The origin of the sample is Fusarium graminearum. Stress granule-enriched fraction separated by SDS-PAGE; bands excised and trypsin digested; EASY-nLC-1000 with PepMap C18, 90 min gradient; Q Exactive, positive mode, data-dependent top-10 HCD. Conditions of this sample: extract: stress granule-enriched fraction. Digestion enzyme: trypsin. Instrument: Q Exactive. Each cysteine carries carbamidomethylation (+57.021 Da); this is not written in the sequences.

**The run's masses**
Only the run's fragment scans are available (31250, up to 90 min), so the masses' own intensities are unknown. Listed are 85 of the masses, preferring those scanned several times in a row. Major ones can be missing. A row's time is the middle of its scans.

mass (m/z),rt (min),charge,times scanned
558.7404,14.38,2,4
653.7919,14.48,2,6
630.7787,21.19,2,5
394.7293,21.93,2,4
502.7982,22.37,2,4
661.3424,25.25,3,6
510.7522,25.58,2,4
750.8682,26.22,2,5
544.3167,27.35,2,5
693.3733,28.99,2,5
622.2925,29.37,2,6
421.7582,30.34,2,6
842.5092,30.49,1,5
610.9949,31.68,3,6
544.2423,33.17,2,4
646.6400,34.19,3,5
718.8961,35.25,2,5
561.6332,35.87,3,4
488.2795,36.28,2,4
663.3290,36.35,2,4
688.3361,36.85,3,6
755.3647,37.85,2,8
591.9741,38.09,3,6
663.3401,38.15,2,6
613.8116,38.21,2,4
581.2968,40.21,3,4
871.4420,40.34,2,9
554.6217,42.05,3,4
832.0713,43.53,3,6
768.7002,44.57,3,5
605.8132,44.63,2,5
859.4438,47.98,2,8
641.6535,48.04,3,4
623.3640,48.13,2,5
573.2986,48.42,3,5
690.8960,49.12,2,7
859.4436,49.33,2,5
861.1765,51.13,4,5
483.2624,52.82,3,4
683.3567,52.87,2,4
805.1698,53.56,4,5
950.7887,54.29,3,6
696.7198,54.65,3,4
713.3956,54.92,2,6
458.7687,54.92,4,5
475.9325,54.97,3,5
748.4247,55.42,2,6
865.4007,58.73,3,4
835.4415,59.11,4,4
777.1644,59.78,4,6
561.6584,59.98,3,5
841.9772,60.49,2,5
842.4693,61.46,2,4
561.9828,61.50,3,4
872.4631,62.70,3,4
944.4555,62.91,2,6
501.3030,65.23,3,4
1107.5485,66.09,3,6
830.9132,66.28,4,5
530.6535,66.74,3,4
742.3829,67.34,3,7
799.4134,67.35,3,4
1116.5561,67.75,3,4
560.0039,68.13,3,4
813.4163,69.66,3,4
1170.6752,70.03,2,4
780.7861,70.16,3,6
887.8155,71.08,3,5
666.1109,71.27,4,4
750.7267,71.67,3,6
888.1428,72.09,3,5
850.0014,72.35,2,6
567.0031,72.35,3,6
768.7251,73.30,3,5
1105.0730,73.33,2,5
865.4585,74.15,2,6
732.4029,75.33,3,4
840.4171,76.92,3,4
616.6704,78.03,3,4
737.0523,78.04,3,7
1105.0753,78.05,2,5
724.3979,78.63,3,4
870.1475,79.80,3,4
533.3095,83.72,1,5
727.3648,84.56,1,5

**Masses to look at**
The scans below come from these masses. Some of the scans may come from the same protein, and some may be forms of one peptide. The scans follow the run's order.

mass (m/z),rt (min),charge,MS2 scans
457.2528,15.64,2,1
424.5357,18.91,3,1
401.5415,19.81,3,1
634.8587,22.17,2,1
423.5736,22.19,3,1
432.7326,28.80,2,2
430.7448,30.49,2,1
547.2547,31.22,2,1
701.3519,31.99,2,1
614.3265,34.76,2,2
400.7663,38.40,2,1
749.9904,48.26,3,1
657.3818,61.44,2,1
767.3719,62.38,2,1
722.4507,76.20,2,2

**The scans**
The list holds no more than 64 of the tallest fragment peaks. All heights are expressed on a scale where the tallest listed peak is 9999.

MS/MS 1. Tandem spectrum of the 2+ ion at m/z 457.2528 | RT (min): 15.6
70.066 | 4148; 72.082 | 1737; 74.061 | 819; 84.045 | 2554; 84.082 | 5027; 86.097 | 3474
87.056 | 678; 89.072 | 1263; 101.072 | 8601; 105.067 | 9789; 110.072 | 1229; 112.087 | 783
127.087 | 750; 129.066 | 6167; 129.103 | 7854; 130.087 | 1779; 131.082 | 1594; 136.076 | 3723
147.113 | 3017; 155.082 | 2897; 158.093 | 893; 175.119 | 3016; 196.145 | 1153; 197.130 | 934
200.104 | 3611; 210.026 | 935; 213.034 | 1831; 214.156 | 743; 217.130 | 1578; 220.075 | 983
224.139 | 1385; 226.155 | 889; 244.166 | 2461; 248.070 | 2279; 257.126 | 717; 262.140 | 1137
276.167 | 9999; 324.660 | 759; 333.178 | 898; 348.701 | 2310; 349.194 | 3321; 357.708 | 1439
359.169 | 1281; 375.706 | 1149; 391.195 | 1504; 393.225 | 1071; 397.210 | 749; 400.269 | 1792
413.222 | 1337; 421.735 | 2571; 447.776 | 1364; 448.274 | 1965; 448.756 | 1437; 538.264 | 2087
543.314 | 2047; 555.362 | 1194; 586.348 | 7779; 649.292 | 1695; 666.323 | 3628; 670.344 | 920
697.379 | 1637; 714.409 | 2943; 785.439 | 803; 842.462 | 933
Candidates: {"AGAQWRPK": "near certain"}
Protein: Chorismate synthase protein (MDCFG202_LOCUS518521, A0A9N8RP57, Gibberella zeae)
Marked peaks: 70.066 -> imm(P); 84.045 -> imm(Q-NH3); 84.082 -> imm(K-NH3); 101.072 -> a2; 112.087 -> imm(R-NH3); 129.066 -> b2; 129.103 -> y1-H2O; 130.087 -> y1-NH3; 147.113 -> y1; 200.104 -> b3; 226.155 -> y2-H2O; 244.166 -> y2; 257.126 -> int. GAQ; 349.194 -> y5-NH3++; 357.708 -> y5++; 393.225 -> y6++; 400.269 -> y3; 413.222 -> y7-NH3++; 421.735 -> y7++; 586.348 -> y4; 670.344 -> b6; 697.379 -> y5-NH3; 714.409 -> y5; 785.439 -> y6; 842.462 -> y7

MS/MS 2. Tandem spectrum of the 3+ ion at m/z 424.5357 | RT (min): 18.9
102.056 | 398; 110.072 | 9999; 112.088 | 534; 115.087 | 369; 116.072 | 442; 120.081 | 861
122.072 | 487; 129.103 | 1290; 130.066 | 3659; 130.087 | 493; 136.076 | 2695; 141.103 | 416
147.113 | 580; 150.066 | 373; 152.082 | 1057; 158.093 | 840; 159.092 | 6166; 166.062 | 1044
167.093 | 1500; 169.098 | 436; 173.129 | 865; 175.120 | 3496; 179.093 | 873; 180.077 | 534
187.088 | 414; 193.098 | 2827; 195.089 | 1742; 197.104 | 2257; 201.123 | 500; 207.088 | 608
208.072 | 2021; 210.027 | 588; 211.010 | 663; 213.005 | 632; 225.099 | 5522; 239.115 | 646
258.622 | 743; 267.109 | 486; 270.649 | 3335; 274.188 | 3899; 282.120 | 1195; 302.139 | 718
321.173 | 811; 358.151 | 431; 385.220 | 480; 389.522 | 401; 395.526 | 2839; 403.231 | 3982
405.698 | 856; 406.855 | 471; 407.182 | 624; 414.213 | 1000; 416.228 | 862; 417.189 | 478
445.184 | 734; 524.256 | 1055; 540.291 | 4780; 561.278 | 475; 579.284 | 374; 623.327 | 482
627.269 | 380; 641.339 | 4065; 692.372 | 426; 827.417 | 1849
Candidates: {"SHGYWTHEVR": "near certain"}
Protein: Chorismate synthase protein (MDCFG202_LOCUS518521, A0A9N8RP57, Gibberella zeae)
Marked peaks: 102.056 -> imm(E); 110.072 -> imm(H); 112.088 -> imm(R-NH3); 136.076 -> imm(Y); 158.093 -> y1-NH3; 159.092 -> imm(W); 167.093 -> int. HG-CO; 175.120 -> y1; 195.089 -> int. HG; 197.104 -> a2; 207.088 -> b2-H2O; 225.099 -> b2; 239.115 -> int. TH; 267.109 -> int. HE; 270.649 -> y4++; 274.188 -> y2; 282.120 -> b3; 321.173 -> y5++; 358.151 -> int. HGY; 385.220 -> y3-H2O; 395.526 -> y9+++; 403.231 -> y3; 405.698 -> y6-NH3++; 414.213 -> y6++; 417.189 -> a4; 445.184 -> b4; 524.256 -> y8++; 540.291 -> y4; 623.327 -> y5-H2O; 641.339 -> y5; 827.417 -> y6

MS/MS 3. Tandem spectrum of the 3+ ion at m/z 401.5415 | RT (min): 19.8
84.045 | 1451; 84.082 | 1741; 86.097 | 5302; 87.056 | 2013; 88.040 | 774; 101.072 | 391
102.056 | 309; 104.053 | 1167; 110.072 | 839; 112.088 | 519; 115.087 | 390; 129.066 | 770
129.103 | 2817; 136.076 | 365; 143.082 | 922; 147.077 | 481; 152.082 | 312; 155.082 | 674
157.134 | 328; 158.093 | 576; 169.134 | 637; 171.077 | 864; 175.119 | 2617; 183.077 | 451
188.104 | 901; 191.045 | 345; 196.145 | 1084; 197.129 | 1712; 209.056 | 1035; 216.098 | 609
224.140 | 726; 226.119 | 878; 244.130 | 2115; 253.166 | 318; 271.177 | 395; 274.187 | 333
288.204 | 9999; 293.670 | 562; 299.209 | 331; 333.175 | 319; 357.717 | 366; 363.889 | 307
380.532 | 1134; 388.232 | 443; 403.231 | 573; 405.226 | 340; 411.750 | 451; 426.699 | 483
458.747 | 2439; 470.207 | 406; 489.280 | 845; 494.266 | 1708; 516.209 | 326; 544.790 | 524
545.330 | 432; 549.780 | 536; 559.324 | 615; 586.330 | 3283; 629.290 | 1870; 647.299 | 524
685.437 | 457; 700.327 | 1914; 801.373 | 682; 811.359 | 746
Candidates: {"NTALRDEDLR": "near certain"}
Protein: Chorismate synthase protein (MDCFG202_LOCUS518521, A0A9N8RP57, Gibberella zeae)
Marked peaks: 84.045 -> imm(E-H2O); 86.097 -> imm(L/I); 87.056 -> a1; 88.040 -> imm(D); 102.056 -> imm(E); 112.088 -> imm(R-NH3); 158.093 -> y1-NH3; 175.119 -> y1; 188.104 -> a2; 216.098 -> b2; 271.177 -> y2-NH3; 288.204 -> y2; 403.231 -> y3; 458.747 -> y7++; 494.266 -> y8++; 516.209 -> int. RDED; 544.790 -> y9++; 629.290 -> y5-H2O; 647.299 -> y5

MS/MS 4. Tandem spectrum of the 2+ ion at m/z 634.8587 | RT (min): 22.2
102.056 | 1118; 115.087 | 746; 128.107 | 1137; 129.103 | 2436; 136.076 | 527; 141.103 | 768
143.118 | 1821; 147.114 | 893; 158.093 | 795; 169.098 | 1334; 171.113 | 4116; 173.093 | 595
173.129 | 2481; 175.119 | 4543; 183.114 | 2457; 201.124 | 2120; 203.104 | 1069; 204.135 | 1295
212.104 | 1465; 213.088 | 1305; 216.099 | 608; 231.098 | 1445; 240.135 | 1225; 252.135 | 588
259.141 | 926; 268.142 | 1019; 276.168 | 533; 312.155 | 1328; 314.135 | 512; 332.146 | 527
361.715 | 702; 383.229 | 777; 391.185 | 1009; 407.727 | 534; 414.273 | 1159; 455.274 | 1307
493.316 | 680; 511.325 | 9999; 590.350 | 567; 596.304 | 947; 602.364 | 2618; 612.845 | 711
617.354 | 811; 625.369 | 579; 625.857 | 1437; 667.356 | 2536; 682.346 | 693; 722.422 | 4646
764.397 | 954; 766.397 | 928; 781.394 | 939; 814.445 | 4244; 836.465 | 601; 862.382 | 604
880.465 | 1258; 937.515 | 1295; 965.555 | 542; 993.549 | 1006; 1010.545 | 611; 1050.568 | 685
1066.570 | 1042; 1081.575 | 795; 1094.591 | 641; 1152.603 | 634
Candidates: {"VAAGRPDNVLTR": "near certain"}
Protein: Chorismate synthase protein (MDCFG202_LOCUS518521, A0A9N8RP57, Gibberella zeae)
Marked peaks: 143.118 -> a2; 158.093 -> y1-NH3; 171.113 -> b2; 175.119 -> y1; 259.141 -> y2-NH3; 276.168 -> y2; 407.727 -> y7++; 455.274 -> b5; 602.364 -> y5; 625.857 -> prec-H2O++; 667.356 -> b7; 781.394 -> b8; 814.445 -> y7; 880.465 -> b9; 965.555 -> a10; 993.549 -> b10; 1010.545 -> y9-NH3; 1081.575 -> y10-NH3; 1094.591 -> b11

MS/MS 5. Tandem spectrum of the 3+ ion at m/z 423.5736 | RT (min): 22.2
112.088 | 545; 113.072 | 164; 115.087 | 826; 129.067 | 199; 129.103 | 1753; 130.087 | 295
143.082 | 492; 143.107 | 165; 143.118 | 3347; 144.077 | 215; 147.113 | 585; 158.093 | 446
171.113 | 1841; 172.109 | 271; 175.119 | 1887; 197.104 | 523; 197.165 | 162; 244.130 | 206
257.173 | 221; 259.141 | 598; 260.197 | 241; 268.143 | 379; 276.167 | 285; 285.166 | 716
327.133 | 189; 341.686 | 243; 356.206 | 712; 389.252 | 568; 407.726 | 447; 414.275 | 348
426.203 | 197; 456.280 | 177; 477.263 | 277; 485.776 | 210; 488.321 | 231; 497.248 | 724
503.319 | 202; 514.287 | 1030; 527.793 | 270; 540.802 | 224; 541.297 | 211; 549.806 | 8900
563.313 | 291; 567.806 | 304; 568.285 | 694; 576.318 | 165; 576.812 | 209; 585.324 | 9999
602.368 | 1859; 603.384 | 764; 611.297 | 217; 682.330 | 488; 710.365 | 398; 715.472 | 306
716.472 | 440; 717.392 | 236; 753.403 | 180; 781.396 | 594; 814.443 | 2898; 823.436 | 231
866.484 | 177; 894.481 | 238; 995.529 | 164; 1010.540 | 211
The same neutral mass as scan 4, at another charge and at about the same time. The peaks in common include that scan's b2, b8, y1, y2, y5, y7 and y7++.
Candidates: {"VAAGRPDNVLTR": "near certain"}
Protein: Chorismate synthase protein (MDCFG202_LOCUS518521, A0A9N8RP57, Gibberella zeae)
Marked peaks: 112.088 -> imm(R-NH3); 115.087 -> int. AA-CO; 129.067 -> int. AG; 143.082 -> int. AA; 143.118 -> a2; 158.093 -> y1-NH3; 171.113 -> b2; 175.119 -> y1; 259.141 -> y2-NH3; 276.167 -> y2; 285.166 -> int. AGR; 327.133 -> int. PDN; 356.206 -> int. AAGR; 389.252 -> y3; 407.726 -> y7++; 426.203 -> int. PDNV; 477.263 -> y8-NH3++; 485.776 -> y8++; 488.321 -> y4; 514.287 -> y9++; 540.802 -> y10-H2O++; 541.297 -> y10-NH3++; 549.806 -> y10++; 576.318 -> y11-H2O++; 576.812 -> y11-NH3++; 585.324 -> y11++; 602.368 -> y5; 717.392 -> y6; 753.403 -> a8; 781.396 -> b8; 814.443 -> y7; 1010.540 -> y9-NH3

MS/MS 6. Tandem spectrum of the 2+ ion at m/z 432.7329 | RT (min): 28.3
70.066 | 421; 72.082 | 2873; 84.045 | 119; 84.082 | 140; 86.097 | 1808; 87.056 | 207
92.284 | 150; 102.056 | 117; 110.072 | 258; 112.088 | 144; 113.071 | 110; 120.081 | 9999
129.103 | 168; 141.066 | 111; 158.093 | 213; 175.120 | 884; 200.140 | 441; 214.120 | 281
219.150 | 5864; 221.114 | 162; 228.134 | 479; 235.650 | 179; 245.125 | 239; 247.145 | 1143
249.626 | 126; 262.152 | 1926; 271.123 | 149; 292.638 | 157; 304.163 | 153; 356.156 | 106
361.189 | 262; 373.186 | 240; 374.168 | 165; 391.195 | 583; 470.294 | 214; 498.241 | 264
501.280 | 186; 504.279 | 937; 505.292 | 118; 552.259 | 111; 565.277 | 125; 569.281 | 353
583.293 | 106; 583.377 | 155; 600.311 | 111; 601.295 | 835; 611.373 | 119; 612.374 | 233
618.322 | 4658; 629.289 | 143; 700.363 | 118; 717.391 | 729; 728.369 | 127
Candidates: {"FVNLESR": "near certain"}
Protein: Chorismate synthase protein (MDCFG202_LOCUS518521, A0A9N8RP57, Gibberella zeae)
Marked peaks: 72.082 -> imm(V); 84.045 -> imm(E-H2O); 86.097 -> imm(L/I); 87.056 -> imm(N); 102.056 -> imm(E); 112.088 -> imm(R-NH3); 120.081 -> imm(F); 158.093 -> y1-NH3; 175.120 -> y1; 200.140 -> int. NL-CO; 214.120 -> int. VN; 219.150 -> a2; 228.134 -> int. NL; 245.125 -> y2-NH3; 247.145 -> b2; 262.152 -> y2; 361.189 -> b3; 373.186 -> y3-H2O; 374.168 -> y3-NH3; 391.195 -> y3; 504.279 -> y4; 600.311 -> y5-H2O; 601.295 -> y5-NH3; 618.322 -> y5; 700.363 -> y6-NH3; 717.391 -> y6

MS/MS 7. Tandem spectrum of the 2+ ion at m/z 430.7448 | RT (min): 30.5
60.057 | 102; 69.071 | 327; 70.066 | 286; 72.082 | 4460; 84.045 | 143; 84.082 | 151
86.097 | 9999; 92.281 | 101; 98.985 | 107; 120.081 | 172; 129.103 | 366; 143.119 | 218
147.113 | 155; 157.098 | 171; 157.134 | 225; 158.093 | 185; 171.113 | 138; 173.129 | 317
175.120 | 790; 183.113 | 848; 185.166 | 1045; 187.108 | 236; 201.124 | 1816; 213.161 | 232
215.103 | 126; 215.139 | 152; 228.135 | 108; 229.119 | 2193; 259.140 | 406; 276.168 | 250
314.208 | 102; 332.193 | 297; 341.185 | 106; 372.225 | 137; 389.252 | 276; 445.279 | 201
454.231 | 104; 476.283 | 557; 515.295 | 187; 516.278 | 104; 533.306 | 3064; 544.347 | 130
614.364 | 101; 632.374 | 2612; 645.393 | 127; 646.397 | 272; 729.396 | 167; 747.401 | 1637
Candidates: {"IDVGSITR": "near certain"}
Protein: Chorismate synthase protein (MDCFG202_LOCUS518521, A0A9N8RP57, Gibberella zeae)
Marked peaks: 72.082 -> imm(V); 86.097 -> imm(L/I); 129.103 -> int. VG-CO; 157.098 -> int. VG; 158.093 -> y1-NH3; 175.120 -> y1; 187.108 -> int. DV-CO; 201.124 -> a2; 215.103 -> int. DV; 215.139 -> int. IT; 229.119 -> b2; 259.140 -> y2-NH3; 276.168 -> y2; 372.225 -> y3-NH3; 389.252 -> y3; 454.231 -> b5-H2O; 476.283 -> y4; 515.295 -> y5-H2O; 516.278 -> y5-NH3; 533.306 -> y5; 614.364 -> y6-H2O; 632.374 -> y6; 729.396 -> y7-H2O; 747.401 -> y7
Probably co-isolated: VLTVINAK, 2+, precursor 429.28. Ions: 147.113 -> y1; 213.161 -> b2; 314.208 -> b3; 332.193 -> y3; 445.279 -> y4; 544.347 -> y5; 645.393 -> y6

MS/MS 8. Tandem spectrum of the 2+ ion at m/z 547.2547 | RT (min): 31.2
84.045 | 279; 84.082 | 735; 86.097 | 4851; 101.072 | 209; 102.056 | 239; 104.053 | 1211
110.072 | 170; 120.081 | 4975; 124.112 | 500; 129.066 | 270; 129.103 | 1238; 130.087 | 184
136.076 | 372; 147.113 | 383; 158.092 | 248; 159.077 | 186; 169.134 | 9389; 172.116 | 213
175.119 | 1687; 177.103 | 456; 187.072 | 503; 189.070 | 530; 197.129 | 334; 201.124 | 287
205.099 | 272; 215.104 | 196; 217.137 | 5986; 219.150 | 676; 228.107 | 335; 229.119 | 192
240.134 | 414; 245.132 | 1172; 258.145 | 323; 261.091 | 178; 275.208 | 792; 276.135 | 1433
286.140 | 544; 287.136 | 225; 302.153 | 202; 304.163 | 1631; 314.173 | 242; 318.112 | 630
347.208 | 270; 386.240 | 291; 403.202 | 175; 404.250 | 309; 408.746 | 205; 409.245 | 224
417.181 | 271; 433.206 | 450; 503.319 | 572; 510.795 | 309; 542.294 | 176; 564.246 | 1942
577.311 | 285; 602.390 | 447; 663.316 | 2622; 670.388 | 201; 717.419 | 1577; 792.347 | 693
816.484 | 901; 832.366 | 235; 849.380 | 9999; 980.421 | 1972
Candidates: {"LMGEVMEER": "near certain"}
Protein: Chorismate synthase protein (MDCFG202_LOCUS518521, A0A9N8RP57, Gibberella zeae)
Marked peaks: 84.045 -> imm(E-H2O); 86.097 -> imm(L/I); 102.056 -> imm(E); 104.053 -> imm(M); 158.092 -> y1-NH3; 159.077 -> int. GE-CO; 175.119 -> y1; 187.072 -> int. GE; 189.070 -> int. MG; 201.124 -> int. EV-CO; 217.137 -> a2; 229.119 -> int. EV; 245.132 -> b2; 261.091 -> int. ME; 286.140 -> int. GEV; 287.136 -> y2-NH3; 302.153 -> b3; 304.163 -> y2; 318.112 -> int. MGE; 417.181 -> int. MGEV; 433.206 -> y3; 564.246 -> y4; 663.316 -> y5; 849.380 -> y7; 980.421 -> y8

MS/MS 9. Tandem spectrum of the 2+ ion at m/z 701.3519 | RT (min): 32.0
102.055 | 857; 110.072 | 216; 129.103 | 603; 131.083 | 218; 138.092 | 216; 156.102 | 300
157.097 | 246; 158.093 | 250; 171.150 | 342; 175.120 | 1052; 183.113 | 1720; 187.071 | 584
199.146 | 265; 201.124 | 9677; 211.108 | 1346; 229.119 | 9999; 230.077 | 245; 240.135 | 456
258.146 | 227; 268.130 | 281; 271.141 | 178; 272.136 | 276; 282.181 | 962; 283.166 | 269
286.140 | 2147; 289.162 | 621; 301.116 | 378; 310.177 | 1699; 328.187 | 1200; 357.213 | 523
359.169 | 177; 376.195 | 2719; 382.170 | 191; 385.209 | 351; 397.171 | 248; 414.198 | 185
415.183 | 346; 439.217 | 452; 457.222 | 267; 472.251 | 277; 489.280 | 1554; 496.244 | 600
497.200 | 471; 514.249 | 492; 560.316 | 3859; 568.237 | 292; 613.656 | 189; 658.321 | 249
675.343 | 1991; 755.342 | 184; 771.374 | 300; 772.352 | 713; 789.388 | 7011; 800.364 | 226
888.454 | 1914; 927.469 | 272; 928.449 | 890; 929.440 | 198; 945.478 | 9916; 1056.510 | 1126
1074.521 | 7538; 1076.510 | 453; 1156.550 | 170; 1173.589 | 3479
Candidates: {"EVVEGVNDALSNR": "near certain"}
Protein: Chorismate synthase protein (MDCFG202_LOCUS518521, A0A9N8RP57, Gibberella zeae)
Marked peaks: 102.055 -> a1; 129.103 -> int. GV-CO; 157.097 -> int. GV; 158.093 -> y1-NH3; 171.150 -> int. VV-CO; 175.120 -> y1; 187.071 -> int. EG; 199.146 -> int. VV; 201.124 -> a2; 211.108 -> b2-H2O; 229.119 -> b2; 230.077 -> int. ND; 268.130 -> int. VEG-H2O; 271.141 -> int. GVN; 272.136 -> y2-NH3; 286.140 -> int. VEG; 289.162 -> y2; 301.116 -> int. NDA; 310.177 -> b3-H2O; 328.187 -> b3; 359.169 -> y3-NH3; 376.195 -> y3; 385.209 -> int. VVEG; 414.198 -> int. NDAL; 439.217 -> b4-H2O; 472.251 -> y4-NH3; 489.280 -> y4; 496.244 -> b5-H2O; 514.249 -> b5; 560.316 -> y5; 658.321 -> y6-NH3; 675.343 -> y6; 771.374 -> y7-H2O; 772.352 -> y7-NH3; 789.388 -> y7; 888.454 -> y8; 927.469 -> y9-H2O; 928.449 -> y9-NH3; 945.478 -> y9; 1056.510 -> y10-H2O; 1074.521 -> y10; 1173.589 -> y11

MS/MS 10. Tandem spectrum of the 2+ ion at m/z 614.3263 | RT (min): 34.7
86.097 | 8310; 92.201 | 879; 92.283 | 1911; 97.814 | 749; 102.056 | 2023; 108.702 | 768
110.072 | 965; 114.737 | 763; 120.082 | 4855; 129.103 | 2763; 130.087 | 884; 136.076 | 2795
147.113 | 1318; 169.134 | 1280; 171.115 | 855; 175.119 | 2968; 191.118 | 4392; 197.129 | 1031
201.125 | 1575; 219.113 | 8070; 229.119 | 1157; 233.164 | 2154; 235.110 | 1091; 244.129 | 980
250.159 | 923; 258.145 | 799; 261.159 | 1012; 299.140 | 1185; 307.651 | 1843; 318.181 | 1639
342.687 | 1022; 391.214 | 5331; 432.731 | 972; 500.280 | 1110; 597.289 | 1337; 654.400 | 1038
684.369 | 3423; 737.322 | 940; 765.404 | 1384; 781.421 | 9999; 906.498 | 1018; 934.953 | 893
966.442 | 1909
Candidates: {"AFVEPPSPVER": "very likely"}
Protein: Chorismate synthase protein (MDCFG202_LOCUS518521, A0A9N8RP57, Gibberella zeae)
Marked peaks: 102.056 -> imm(E); 120.082 -> imm(F); 169.134 -> int. PV-CO; 175.119 -> y1; 191.118 -> a2; 197.129 -> int. PV; 201.125 -> int. VE-CO; 219.113 -> b2; 229.119 -> int. VE; 318.181 -> b3; 342.687 -> y6++; 391.214 -> y7++; 500.280 -> y4; 684.369 -> y6; 781.421 -> y7

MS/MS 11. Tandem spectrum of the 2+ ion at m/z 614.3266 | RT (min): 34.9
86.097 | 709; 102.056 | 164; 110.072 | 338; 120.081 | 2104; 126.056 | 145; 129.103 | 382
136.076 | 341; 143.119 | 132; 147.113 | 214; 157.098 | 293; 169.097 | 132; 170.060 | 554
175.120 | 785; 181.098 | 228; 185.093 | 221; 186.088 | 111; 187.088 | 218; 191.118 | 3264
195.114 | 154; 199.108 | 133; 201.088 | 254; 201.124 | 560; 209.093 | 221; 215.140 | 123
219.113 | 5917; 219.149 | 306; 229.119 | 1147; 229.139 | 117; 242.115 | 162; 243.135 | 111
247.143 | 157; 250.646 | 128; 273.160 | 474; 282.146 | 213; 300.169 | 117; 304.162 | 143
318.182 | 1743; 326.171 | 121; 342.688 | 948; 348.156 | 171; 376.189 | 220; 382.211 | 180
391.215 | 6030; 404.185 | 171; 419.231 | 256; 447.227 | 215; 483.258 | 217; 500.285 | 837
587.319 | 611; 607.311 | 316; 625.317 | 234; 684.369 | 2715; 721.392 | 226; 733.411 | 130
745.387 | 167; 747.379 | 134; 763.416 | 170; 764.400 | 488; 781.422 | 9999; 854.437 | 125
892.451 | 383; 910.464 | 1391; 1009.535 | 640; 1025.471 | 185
The same precursor as scan 10 and at about the same time. The peaks in common include that scan's b2, b3, y1, y4, y6, y6++, y7 and y7++.
Candidates: {"AFVEPPSPVER": "very likely"}
Protein: Chorismate synthase protein (MDCFG202_LOCUS518521, A0A9N8RP57, Gibberella zeae)
Marked peaks: 102.056 -> imm(E); 120.081 -> imm(F); 157.098 -> int. PS-CO; 175.120 -> y1; 185.093 -> int. PS; 191.118 -> a2; 195.114 -> int. PP; 201.124 -> int. VE-CO; 219.113 -> b2; 219.149 -> int. FV-CO; 229.119 -> int. VE; 247.143 -> int. FV; 282.146 -> int. PPS; 300.169 -> b3-H2O; 304.162 -> y2; 318.182 -> b3; 326.171 -> int. VEP; 342.688 -> y6++; 376.189 -> int. FVE; 382.211 -> y7-H2O++; 391.215 -> y7++; 419.231 -> a4; 447.227 -> b4; 483.258 -> y4-NH3; 500.285 -> y4; 587.319 -> y5; 607.311 -> int. PPSPVE; 684.369 -> y6; 763.416 -> y7-H2O; 764.400 -> y7-NH3; 781.422 -> y7; 892.451 -> y8-H2O; 910.464 -> y8; 1009.535 -> y9

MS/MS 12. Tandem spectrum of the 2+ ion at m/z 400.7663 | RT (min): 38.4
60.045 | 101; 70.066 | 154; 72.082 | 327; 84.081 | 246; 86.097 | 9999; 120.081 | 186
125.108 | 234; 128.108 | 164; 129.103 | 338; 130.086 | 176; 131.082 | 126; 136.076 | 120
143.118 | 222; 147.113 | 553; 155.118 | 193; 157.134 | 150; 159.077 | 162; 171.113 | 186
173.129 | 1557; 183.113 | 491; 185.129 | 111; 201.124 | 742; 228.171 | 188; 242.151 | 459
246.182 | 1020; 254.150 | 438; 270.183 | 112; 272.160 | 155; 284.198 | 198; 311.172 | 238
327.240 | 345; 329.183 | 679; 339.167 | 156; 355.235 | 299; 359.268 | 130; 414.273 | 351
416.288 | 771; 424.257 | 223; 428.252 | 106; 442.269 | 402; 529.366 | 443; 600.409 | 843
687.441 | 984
Candidates: {"LSALGIVK": "near certain"}
Protein: Chorismate synthase protein (MDCFG202_LOCUS518521, A0A9N8RP57, Gibberella zeae)
Marked peaks: 60.045 -> imm(S); 72.082 -> imm(V); 84.081 -> imm(K-NH3); 86.097 -> imm(L/I); 129.103 -> y1-H2O; 130.086 -> y1-NH3; 131.082 -> int. SA-CO; 143.118 -> int. LG-CO; 147.113 -> y1; 157.134 -> int. AL-CO; 159.077 -> int. SA; 171.113 -> int. LG; 173.129 -> a2; 183.113 -> b2-H2O; 185.129 -> int. AL; 201.124 -> b2; 228.171 -> y2-H2O; 242.151 -> int. ALG; 246.182 -> y2; 254.150 -> b3-H2O; 270.183 -> int. GIV; 272.160 -> b3; 284.198 -> int. LGI; 329.183 -> int. SALG; 355.235 -> int. ALGI; 359.268 -> y3; 414.273 -> a5; 416.288 -> y4; 424.257 -> b5-H2O; 442.269 -> b5; 600.409 -> y6; 687.441 -> y7

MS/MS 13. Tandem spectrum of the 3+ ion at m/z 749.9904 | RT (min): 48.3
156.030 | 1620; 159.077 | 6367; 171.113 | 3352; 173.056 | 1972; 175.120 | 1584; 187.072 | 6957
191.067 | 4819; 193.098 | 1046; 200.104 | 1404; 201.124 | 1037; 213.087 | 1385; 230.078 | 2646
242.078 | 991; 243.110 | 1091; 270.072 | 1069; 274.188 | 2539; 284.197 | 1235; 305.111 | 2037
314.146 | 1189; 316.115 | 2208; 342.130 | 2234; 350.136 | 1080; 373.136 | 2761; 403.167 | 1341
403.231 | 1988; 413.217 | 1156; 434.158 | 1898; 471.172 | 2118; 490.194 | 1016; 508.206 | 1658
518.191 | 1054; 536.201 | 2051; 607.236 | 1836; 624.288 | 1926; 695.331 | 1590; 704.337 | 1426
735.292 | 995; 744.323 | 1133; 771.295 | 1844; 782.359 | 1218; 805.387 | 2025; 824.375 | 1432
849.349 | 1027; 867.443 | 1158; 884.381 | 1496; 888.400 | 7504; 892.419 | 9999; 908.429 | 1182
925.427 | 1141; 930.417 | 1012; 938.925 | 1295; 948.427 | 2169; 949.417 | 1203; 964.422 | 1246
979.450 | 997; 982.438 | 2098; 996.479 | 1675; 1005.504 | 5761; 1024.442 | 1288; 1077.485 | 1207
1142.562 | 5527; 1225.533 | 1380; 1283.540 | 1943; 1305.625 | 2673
Candidates: {"DAEGYAQNVMQNLHAETANDG": "very likely"}
Protein: Chorismate synthase protein (MDCFG202_LOCUS518521, A0A9N8RP57, Gibberella zeae)
Marked peaks: 159.077 -> a2; 173.056 -> y2-H2O; 187.072 -> b2; 191.067 -> y2; 305.111 -> y3; 314.146 -> int. AQN; 316.115 -> b3; 350.136 -> int. EGY; 373.136 -> b4; 413.217 -> int. AQNV; 508.206 -> a5; 518.191 -> b5-H2O; 536.201 -> b5; 607.236 -> b6; 735.292 -> b7; 744.323 -> prec-NH3+++; 849.349 -> b8; 1024.442 -> y10-NH3; 1283.540 -> y12-NH3

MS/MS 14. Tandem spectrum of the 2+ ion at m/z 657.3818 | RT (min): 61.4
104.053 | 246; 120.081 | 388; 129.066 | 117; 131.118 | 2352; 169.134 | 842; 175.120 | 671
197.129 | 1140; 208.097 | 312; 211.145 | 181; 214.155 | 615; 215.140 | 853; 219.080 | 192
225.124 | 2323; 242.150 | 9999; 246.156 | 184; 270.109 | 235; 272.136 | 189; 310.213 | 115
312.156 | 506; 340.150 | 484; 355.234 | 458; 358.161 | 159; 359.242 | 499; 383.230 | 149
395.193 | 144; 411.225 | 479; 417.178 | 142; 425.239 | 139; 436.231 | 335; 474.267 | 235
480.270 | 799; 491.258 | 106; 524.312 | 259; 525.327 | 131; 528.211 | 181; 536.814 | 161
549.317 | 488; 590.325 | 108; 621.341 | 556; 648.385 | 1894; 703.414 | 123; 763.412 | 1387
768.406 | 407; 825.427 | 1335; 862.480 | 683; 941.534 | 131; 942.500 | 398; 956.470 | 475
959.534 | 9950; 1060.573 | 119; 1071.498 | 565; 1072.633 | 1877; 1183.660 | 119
Candidates: {"LQIPVDVLFNR": "near certain"}
Protein: Chorismate synthase protein (MDCFG202_LOCUS518521, A0A9N8RP57, Gibberella zeae)
Marked peaks: 120.081 -> imm(F); 169.134 -> int. PV-CO; 175.120 -> y1; 197.129 -> int. PV; 211.145 -> int. IP; 214.155 -> a2; 225.124 -> b2-NH3; 242.150 -> b2; 272.136 -> y2-NH3; 310.213 -> int. IPV; 312.156 -> int. PVD; 355.234 -> b3; 411.225 -> int. PVDV; 425.239 -> int. IPVD; 436.231 -> y3; 480.270 -> y8++; 524.312 -> int. PVDVL; 536.814 -> y9++; 549.317 -> y4; 648.385 -> y5; 763.412 -> y6; 862.480 -> y7; 942.500 -> y8-NH3; 959.534 -> y8; 1183.660 -> y10-NH3
Probably co-isolated: ELDMGFFDIAR, 2+, precursor 657.32. Ions: 246.156 -> y2; 358.161 -> b3; 359.242 -> y3; 474.267 -> y4; 621.341 -> y5; 768.406 -> y6; 825.427 -> y7; 956.470 -> y8; 1071.498 -> y9

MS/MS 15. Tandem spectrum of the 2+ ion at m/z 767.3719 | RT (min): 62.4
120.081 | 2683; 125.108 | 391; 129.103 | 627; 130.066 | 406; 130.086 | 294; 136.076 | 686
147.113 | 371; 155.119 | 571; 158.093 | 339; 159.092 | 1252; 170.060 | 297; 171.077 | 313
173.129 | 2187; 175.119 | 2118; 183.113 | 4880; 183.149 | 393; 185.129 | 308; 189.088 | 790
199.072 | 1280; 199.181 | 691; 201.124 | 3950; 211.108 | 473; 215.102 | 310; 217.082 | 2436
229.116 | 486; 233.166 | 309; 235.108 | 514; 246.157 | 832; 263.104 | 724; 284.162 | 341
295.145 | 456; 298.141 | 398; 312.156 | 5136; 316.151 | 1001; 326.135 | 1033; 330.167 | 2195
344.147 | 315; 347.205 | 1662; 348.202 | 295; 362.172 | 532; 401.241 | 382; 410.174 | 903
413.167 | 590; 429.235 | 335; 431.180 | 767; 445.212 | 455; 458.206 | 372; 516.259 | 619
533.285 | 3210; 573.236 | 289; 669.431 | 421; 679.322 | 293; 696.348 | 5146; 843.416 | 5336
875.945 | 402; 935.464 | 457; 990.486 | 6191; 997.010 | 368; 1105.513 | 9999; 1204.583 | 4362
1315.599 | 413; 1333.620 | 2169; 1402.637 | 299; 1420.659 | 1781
Candidates: {"LSEVDFFYWTAR": "near certain"}
Protein: Chorismate synthase protein (MDCFG202_LOCUS518521, A0A9N8RP57, Gibberella zeae)
Marked peaks: 120.081 -> imm(F); 136.076 -> imm(Y); 158.093 -> y1-NH3; 159.092 -> imm(W); 173.129 -> a2; 175.119 -> y1; 183.113 -> b2-H2O; 189.088 -> int. SE-CO; 199.072 -> int. SE-H2O; 201.124 -> b2; 215.102 -> int. VD; 217.082 -> int. SE; 235.108 -> int. DF-CO; 246.157 -> y2; 263.104 -> int. DF; 295.145 -> int. FF; 298.141 -> int. SEV-H2O; 312.156 -> b3-H2O; 316.151 -> int. SEV; 326.135 -> int. EVD-H2O; 330.167 -> b3; 344.147 -> int. EVD; 347.205 -> y3; 362.172 -> int. VDF; 401.241 -> a4; 410.174 -> int. DFF; 429.235 -> b4; 431.180 -> int. SEVD; 458.206 -> int. FFY; 516.259 -> y4-NH3; 533.285 -> y4; 573.236 -> int. DFFY; 679.322 -> y5-NH3; 696.348 -> y5; 843.416 -> y6; 990.486 -> y7; 1105.513 -> y8; 1204.583 -> y9; 1333.620 -> y10; 1402.637 -> y11-H2O; 1420.659 -> y11

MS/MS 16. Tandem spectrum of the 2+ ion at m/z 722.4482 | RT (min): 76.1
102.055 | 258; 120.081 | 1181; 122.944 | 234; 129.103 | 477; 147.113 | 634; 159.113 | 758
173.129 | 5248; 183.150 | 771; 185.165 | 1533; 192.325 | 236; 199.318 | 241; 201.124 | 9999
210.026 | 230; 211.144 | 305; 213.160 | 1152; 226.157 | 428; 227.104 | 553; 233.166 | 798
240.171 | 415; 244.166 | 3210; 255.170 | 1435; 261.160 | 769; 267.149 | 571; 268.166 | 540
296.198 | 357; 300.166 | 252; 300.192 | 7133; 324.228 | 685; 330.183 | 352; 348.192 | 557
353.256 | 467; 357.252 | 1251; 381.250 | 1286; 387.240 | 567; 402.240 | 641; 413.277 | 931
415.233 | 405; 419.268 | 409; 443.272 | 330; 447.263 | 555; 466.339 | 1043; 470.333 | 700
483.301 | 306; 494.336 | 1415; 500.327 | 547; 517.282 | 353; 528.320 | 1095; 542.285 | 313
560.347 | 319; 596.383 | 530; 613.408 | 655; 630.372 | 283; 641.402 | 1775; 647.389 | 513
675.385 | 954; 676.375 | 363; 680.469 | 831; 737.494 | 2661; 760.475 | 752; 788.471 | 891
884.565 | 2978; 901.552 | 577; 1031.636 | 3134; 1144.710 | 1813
Candidates: {"SLVIFFGPILLPK": "very likely"}
Protein: Chorismate synthase protein (MDCFG202_LOCUS518521, A0A9N8RP57, Gibberella zeae)
Marked peaks: 120.081 -> imm(F); 129.103 -> y1-H2O; 147.113 -> y1; 173.129 -> a2; 183.150 -> int. PI-CO; 185.165 -> int. LV-CO; 201.124 -> b2; 211.144 -> int. PI; 213.160 -> int. LV; 226.157 -> y2-H2O; 233.166 -> int. IF-CO; 244.166 -> y2; 261.160 -> int. IF; 268.166 -> int. GPI; 300.192 -> b3; 324.228 -> int. PIL; 357.252 -> y3; 381.250 -> int. GPIL; 413.277 -> b4; 415.233 -> int. FGPI; 470.333 -> y4; 560.347 -> b5; 680.469 -> y6; 737.494 -> y7; 884.565 -> y8; 1031.636 -> y9; 1144.710 -> y10

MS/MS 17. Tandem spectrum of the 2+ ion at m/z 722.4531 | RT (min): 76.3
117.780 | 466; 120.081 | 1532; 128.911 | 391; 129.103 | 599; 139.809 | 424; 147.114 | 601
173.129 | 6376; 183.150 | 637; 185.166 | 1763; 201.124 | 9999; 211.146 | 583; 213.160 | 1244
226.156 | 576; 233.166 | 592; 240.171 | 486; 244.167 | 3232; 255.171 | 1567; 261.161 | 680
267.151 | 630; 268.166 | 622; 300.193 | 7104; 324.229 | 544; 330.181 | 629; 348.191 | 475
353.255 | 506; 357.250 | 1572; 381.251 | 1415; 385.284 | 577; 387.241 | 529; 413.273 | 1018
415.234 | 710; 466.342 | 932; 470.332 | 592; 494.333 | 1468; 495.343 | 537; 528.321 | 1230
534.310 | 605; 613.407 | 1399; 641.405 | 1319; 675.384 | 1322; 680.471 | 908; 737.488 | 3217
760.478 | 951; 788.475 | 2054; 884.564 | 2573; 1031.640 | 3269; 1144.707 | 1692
Same precursor as scan 16 and at about the same time. Recurring here: that scan's y2, y3, y4, y6, y7, y8, y9 and y10.
Candidates: {"SLVIFFGPILLPK": "near certain"}
Protein: Chorismate synthase protein (MDCFG202_LOCUS518521, A0A9N8RP57, Gibberella zeae)
Marked peaks: 120.081 -> imm(F); 129.103 -> y1-H2O; 147.114 -> y1; 173.129 -> a2; 183.150 -> int. PI-CO; 185.166 -> int. LV-CO; 201.124 -> b2; 211.146 -> int. PI; 213.160 -> int. LV; 226.156 -> y2-H2O; 233.166 -> int. IF-CO; 244.167 -> y2; 261.161 -> int. IF; 268.166 -> int. GPI; 300.193 -> b3; 324.229 -> int. PIL; 357.250 -> y3; 381.251 -> int. GPIL; 385.284 -> a4; 413.273 -> b4; 415.234 -> int. FGPI; 470.332 -> y4; 680.471 -> y6; 737.488 -> y7; 884.564 -> y8; 1031.640 -> y9; 1144.707 -> y10

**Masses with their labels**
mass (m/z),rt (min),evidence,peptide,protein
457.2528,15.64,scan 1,AGAQWRPK,Chorismate synthase protein (A0A9N8RP57)
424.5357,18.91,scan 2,SHGYWTHEVR,Chorismate synthase protein (A0A9N8RP57)
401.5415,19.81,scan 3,NTALRDEDLR,Chorismate synthase protein (A0A9N8RP57)
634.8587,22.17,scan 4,VAAGRPDNVLTR,Chorismate synthase protein (A0A9N8RP57)
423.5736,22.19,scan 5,VAAGRPDNVLTR,Chorismate synthase protein (A0A9N8RP57)
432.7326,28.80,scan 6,FVNLESR,Chorismate synthase protein (A0A9N8RP57)
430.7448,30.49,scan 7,IDVGSITR,Chorismate synthase protein (A0A9N8RP57)
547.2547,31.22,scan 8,LMGEVMEER,Chorismate synthase protein (A0A9N8RP57)
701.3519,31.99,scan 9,EVVEGVNDALSNR,Chorismate synthase protein (A0A9N8RP57)
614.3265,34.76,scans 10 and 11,AFVEPPSPVER,Chorismate synthase protein (A0A9N8RP57)
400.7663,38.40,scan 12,LSALGIVK,Chorismate synthase protein (A0A9N8RP57)
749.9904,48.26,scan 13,DAEGYAQNVMQNLHAETANDG,Chorismate synthase protein (A0A9N8RP57)
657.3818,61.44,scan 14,LQIPVDVLFNR,Chorismate synthase protein (A0A9N8RP57)
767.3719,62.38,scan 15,LSEVDFFYWTAR,Chorismate synthase protein (A0A9N8RP57)
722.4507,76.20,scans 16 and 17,SLVIFFGPILLPK,Chorismate synthase protein (A0A9N8RP57)

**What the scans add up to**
- Scans 1, 2, 3, 4, 5, 6, 7, 8, 9, 10, 11, 12, 13, 14, 15, 16 and 17: 14 peptides of Chorismate synthase protein (MDCFG202_LOCUS518521, A0A9N8RP57, Gibberella zeae). These scans cover residues 10-22, 83-105, 114-120, 176-183, 213-224, 250-260, 275-292 and 295-355 of its 355 residues.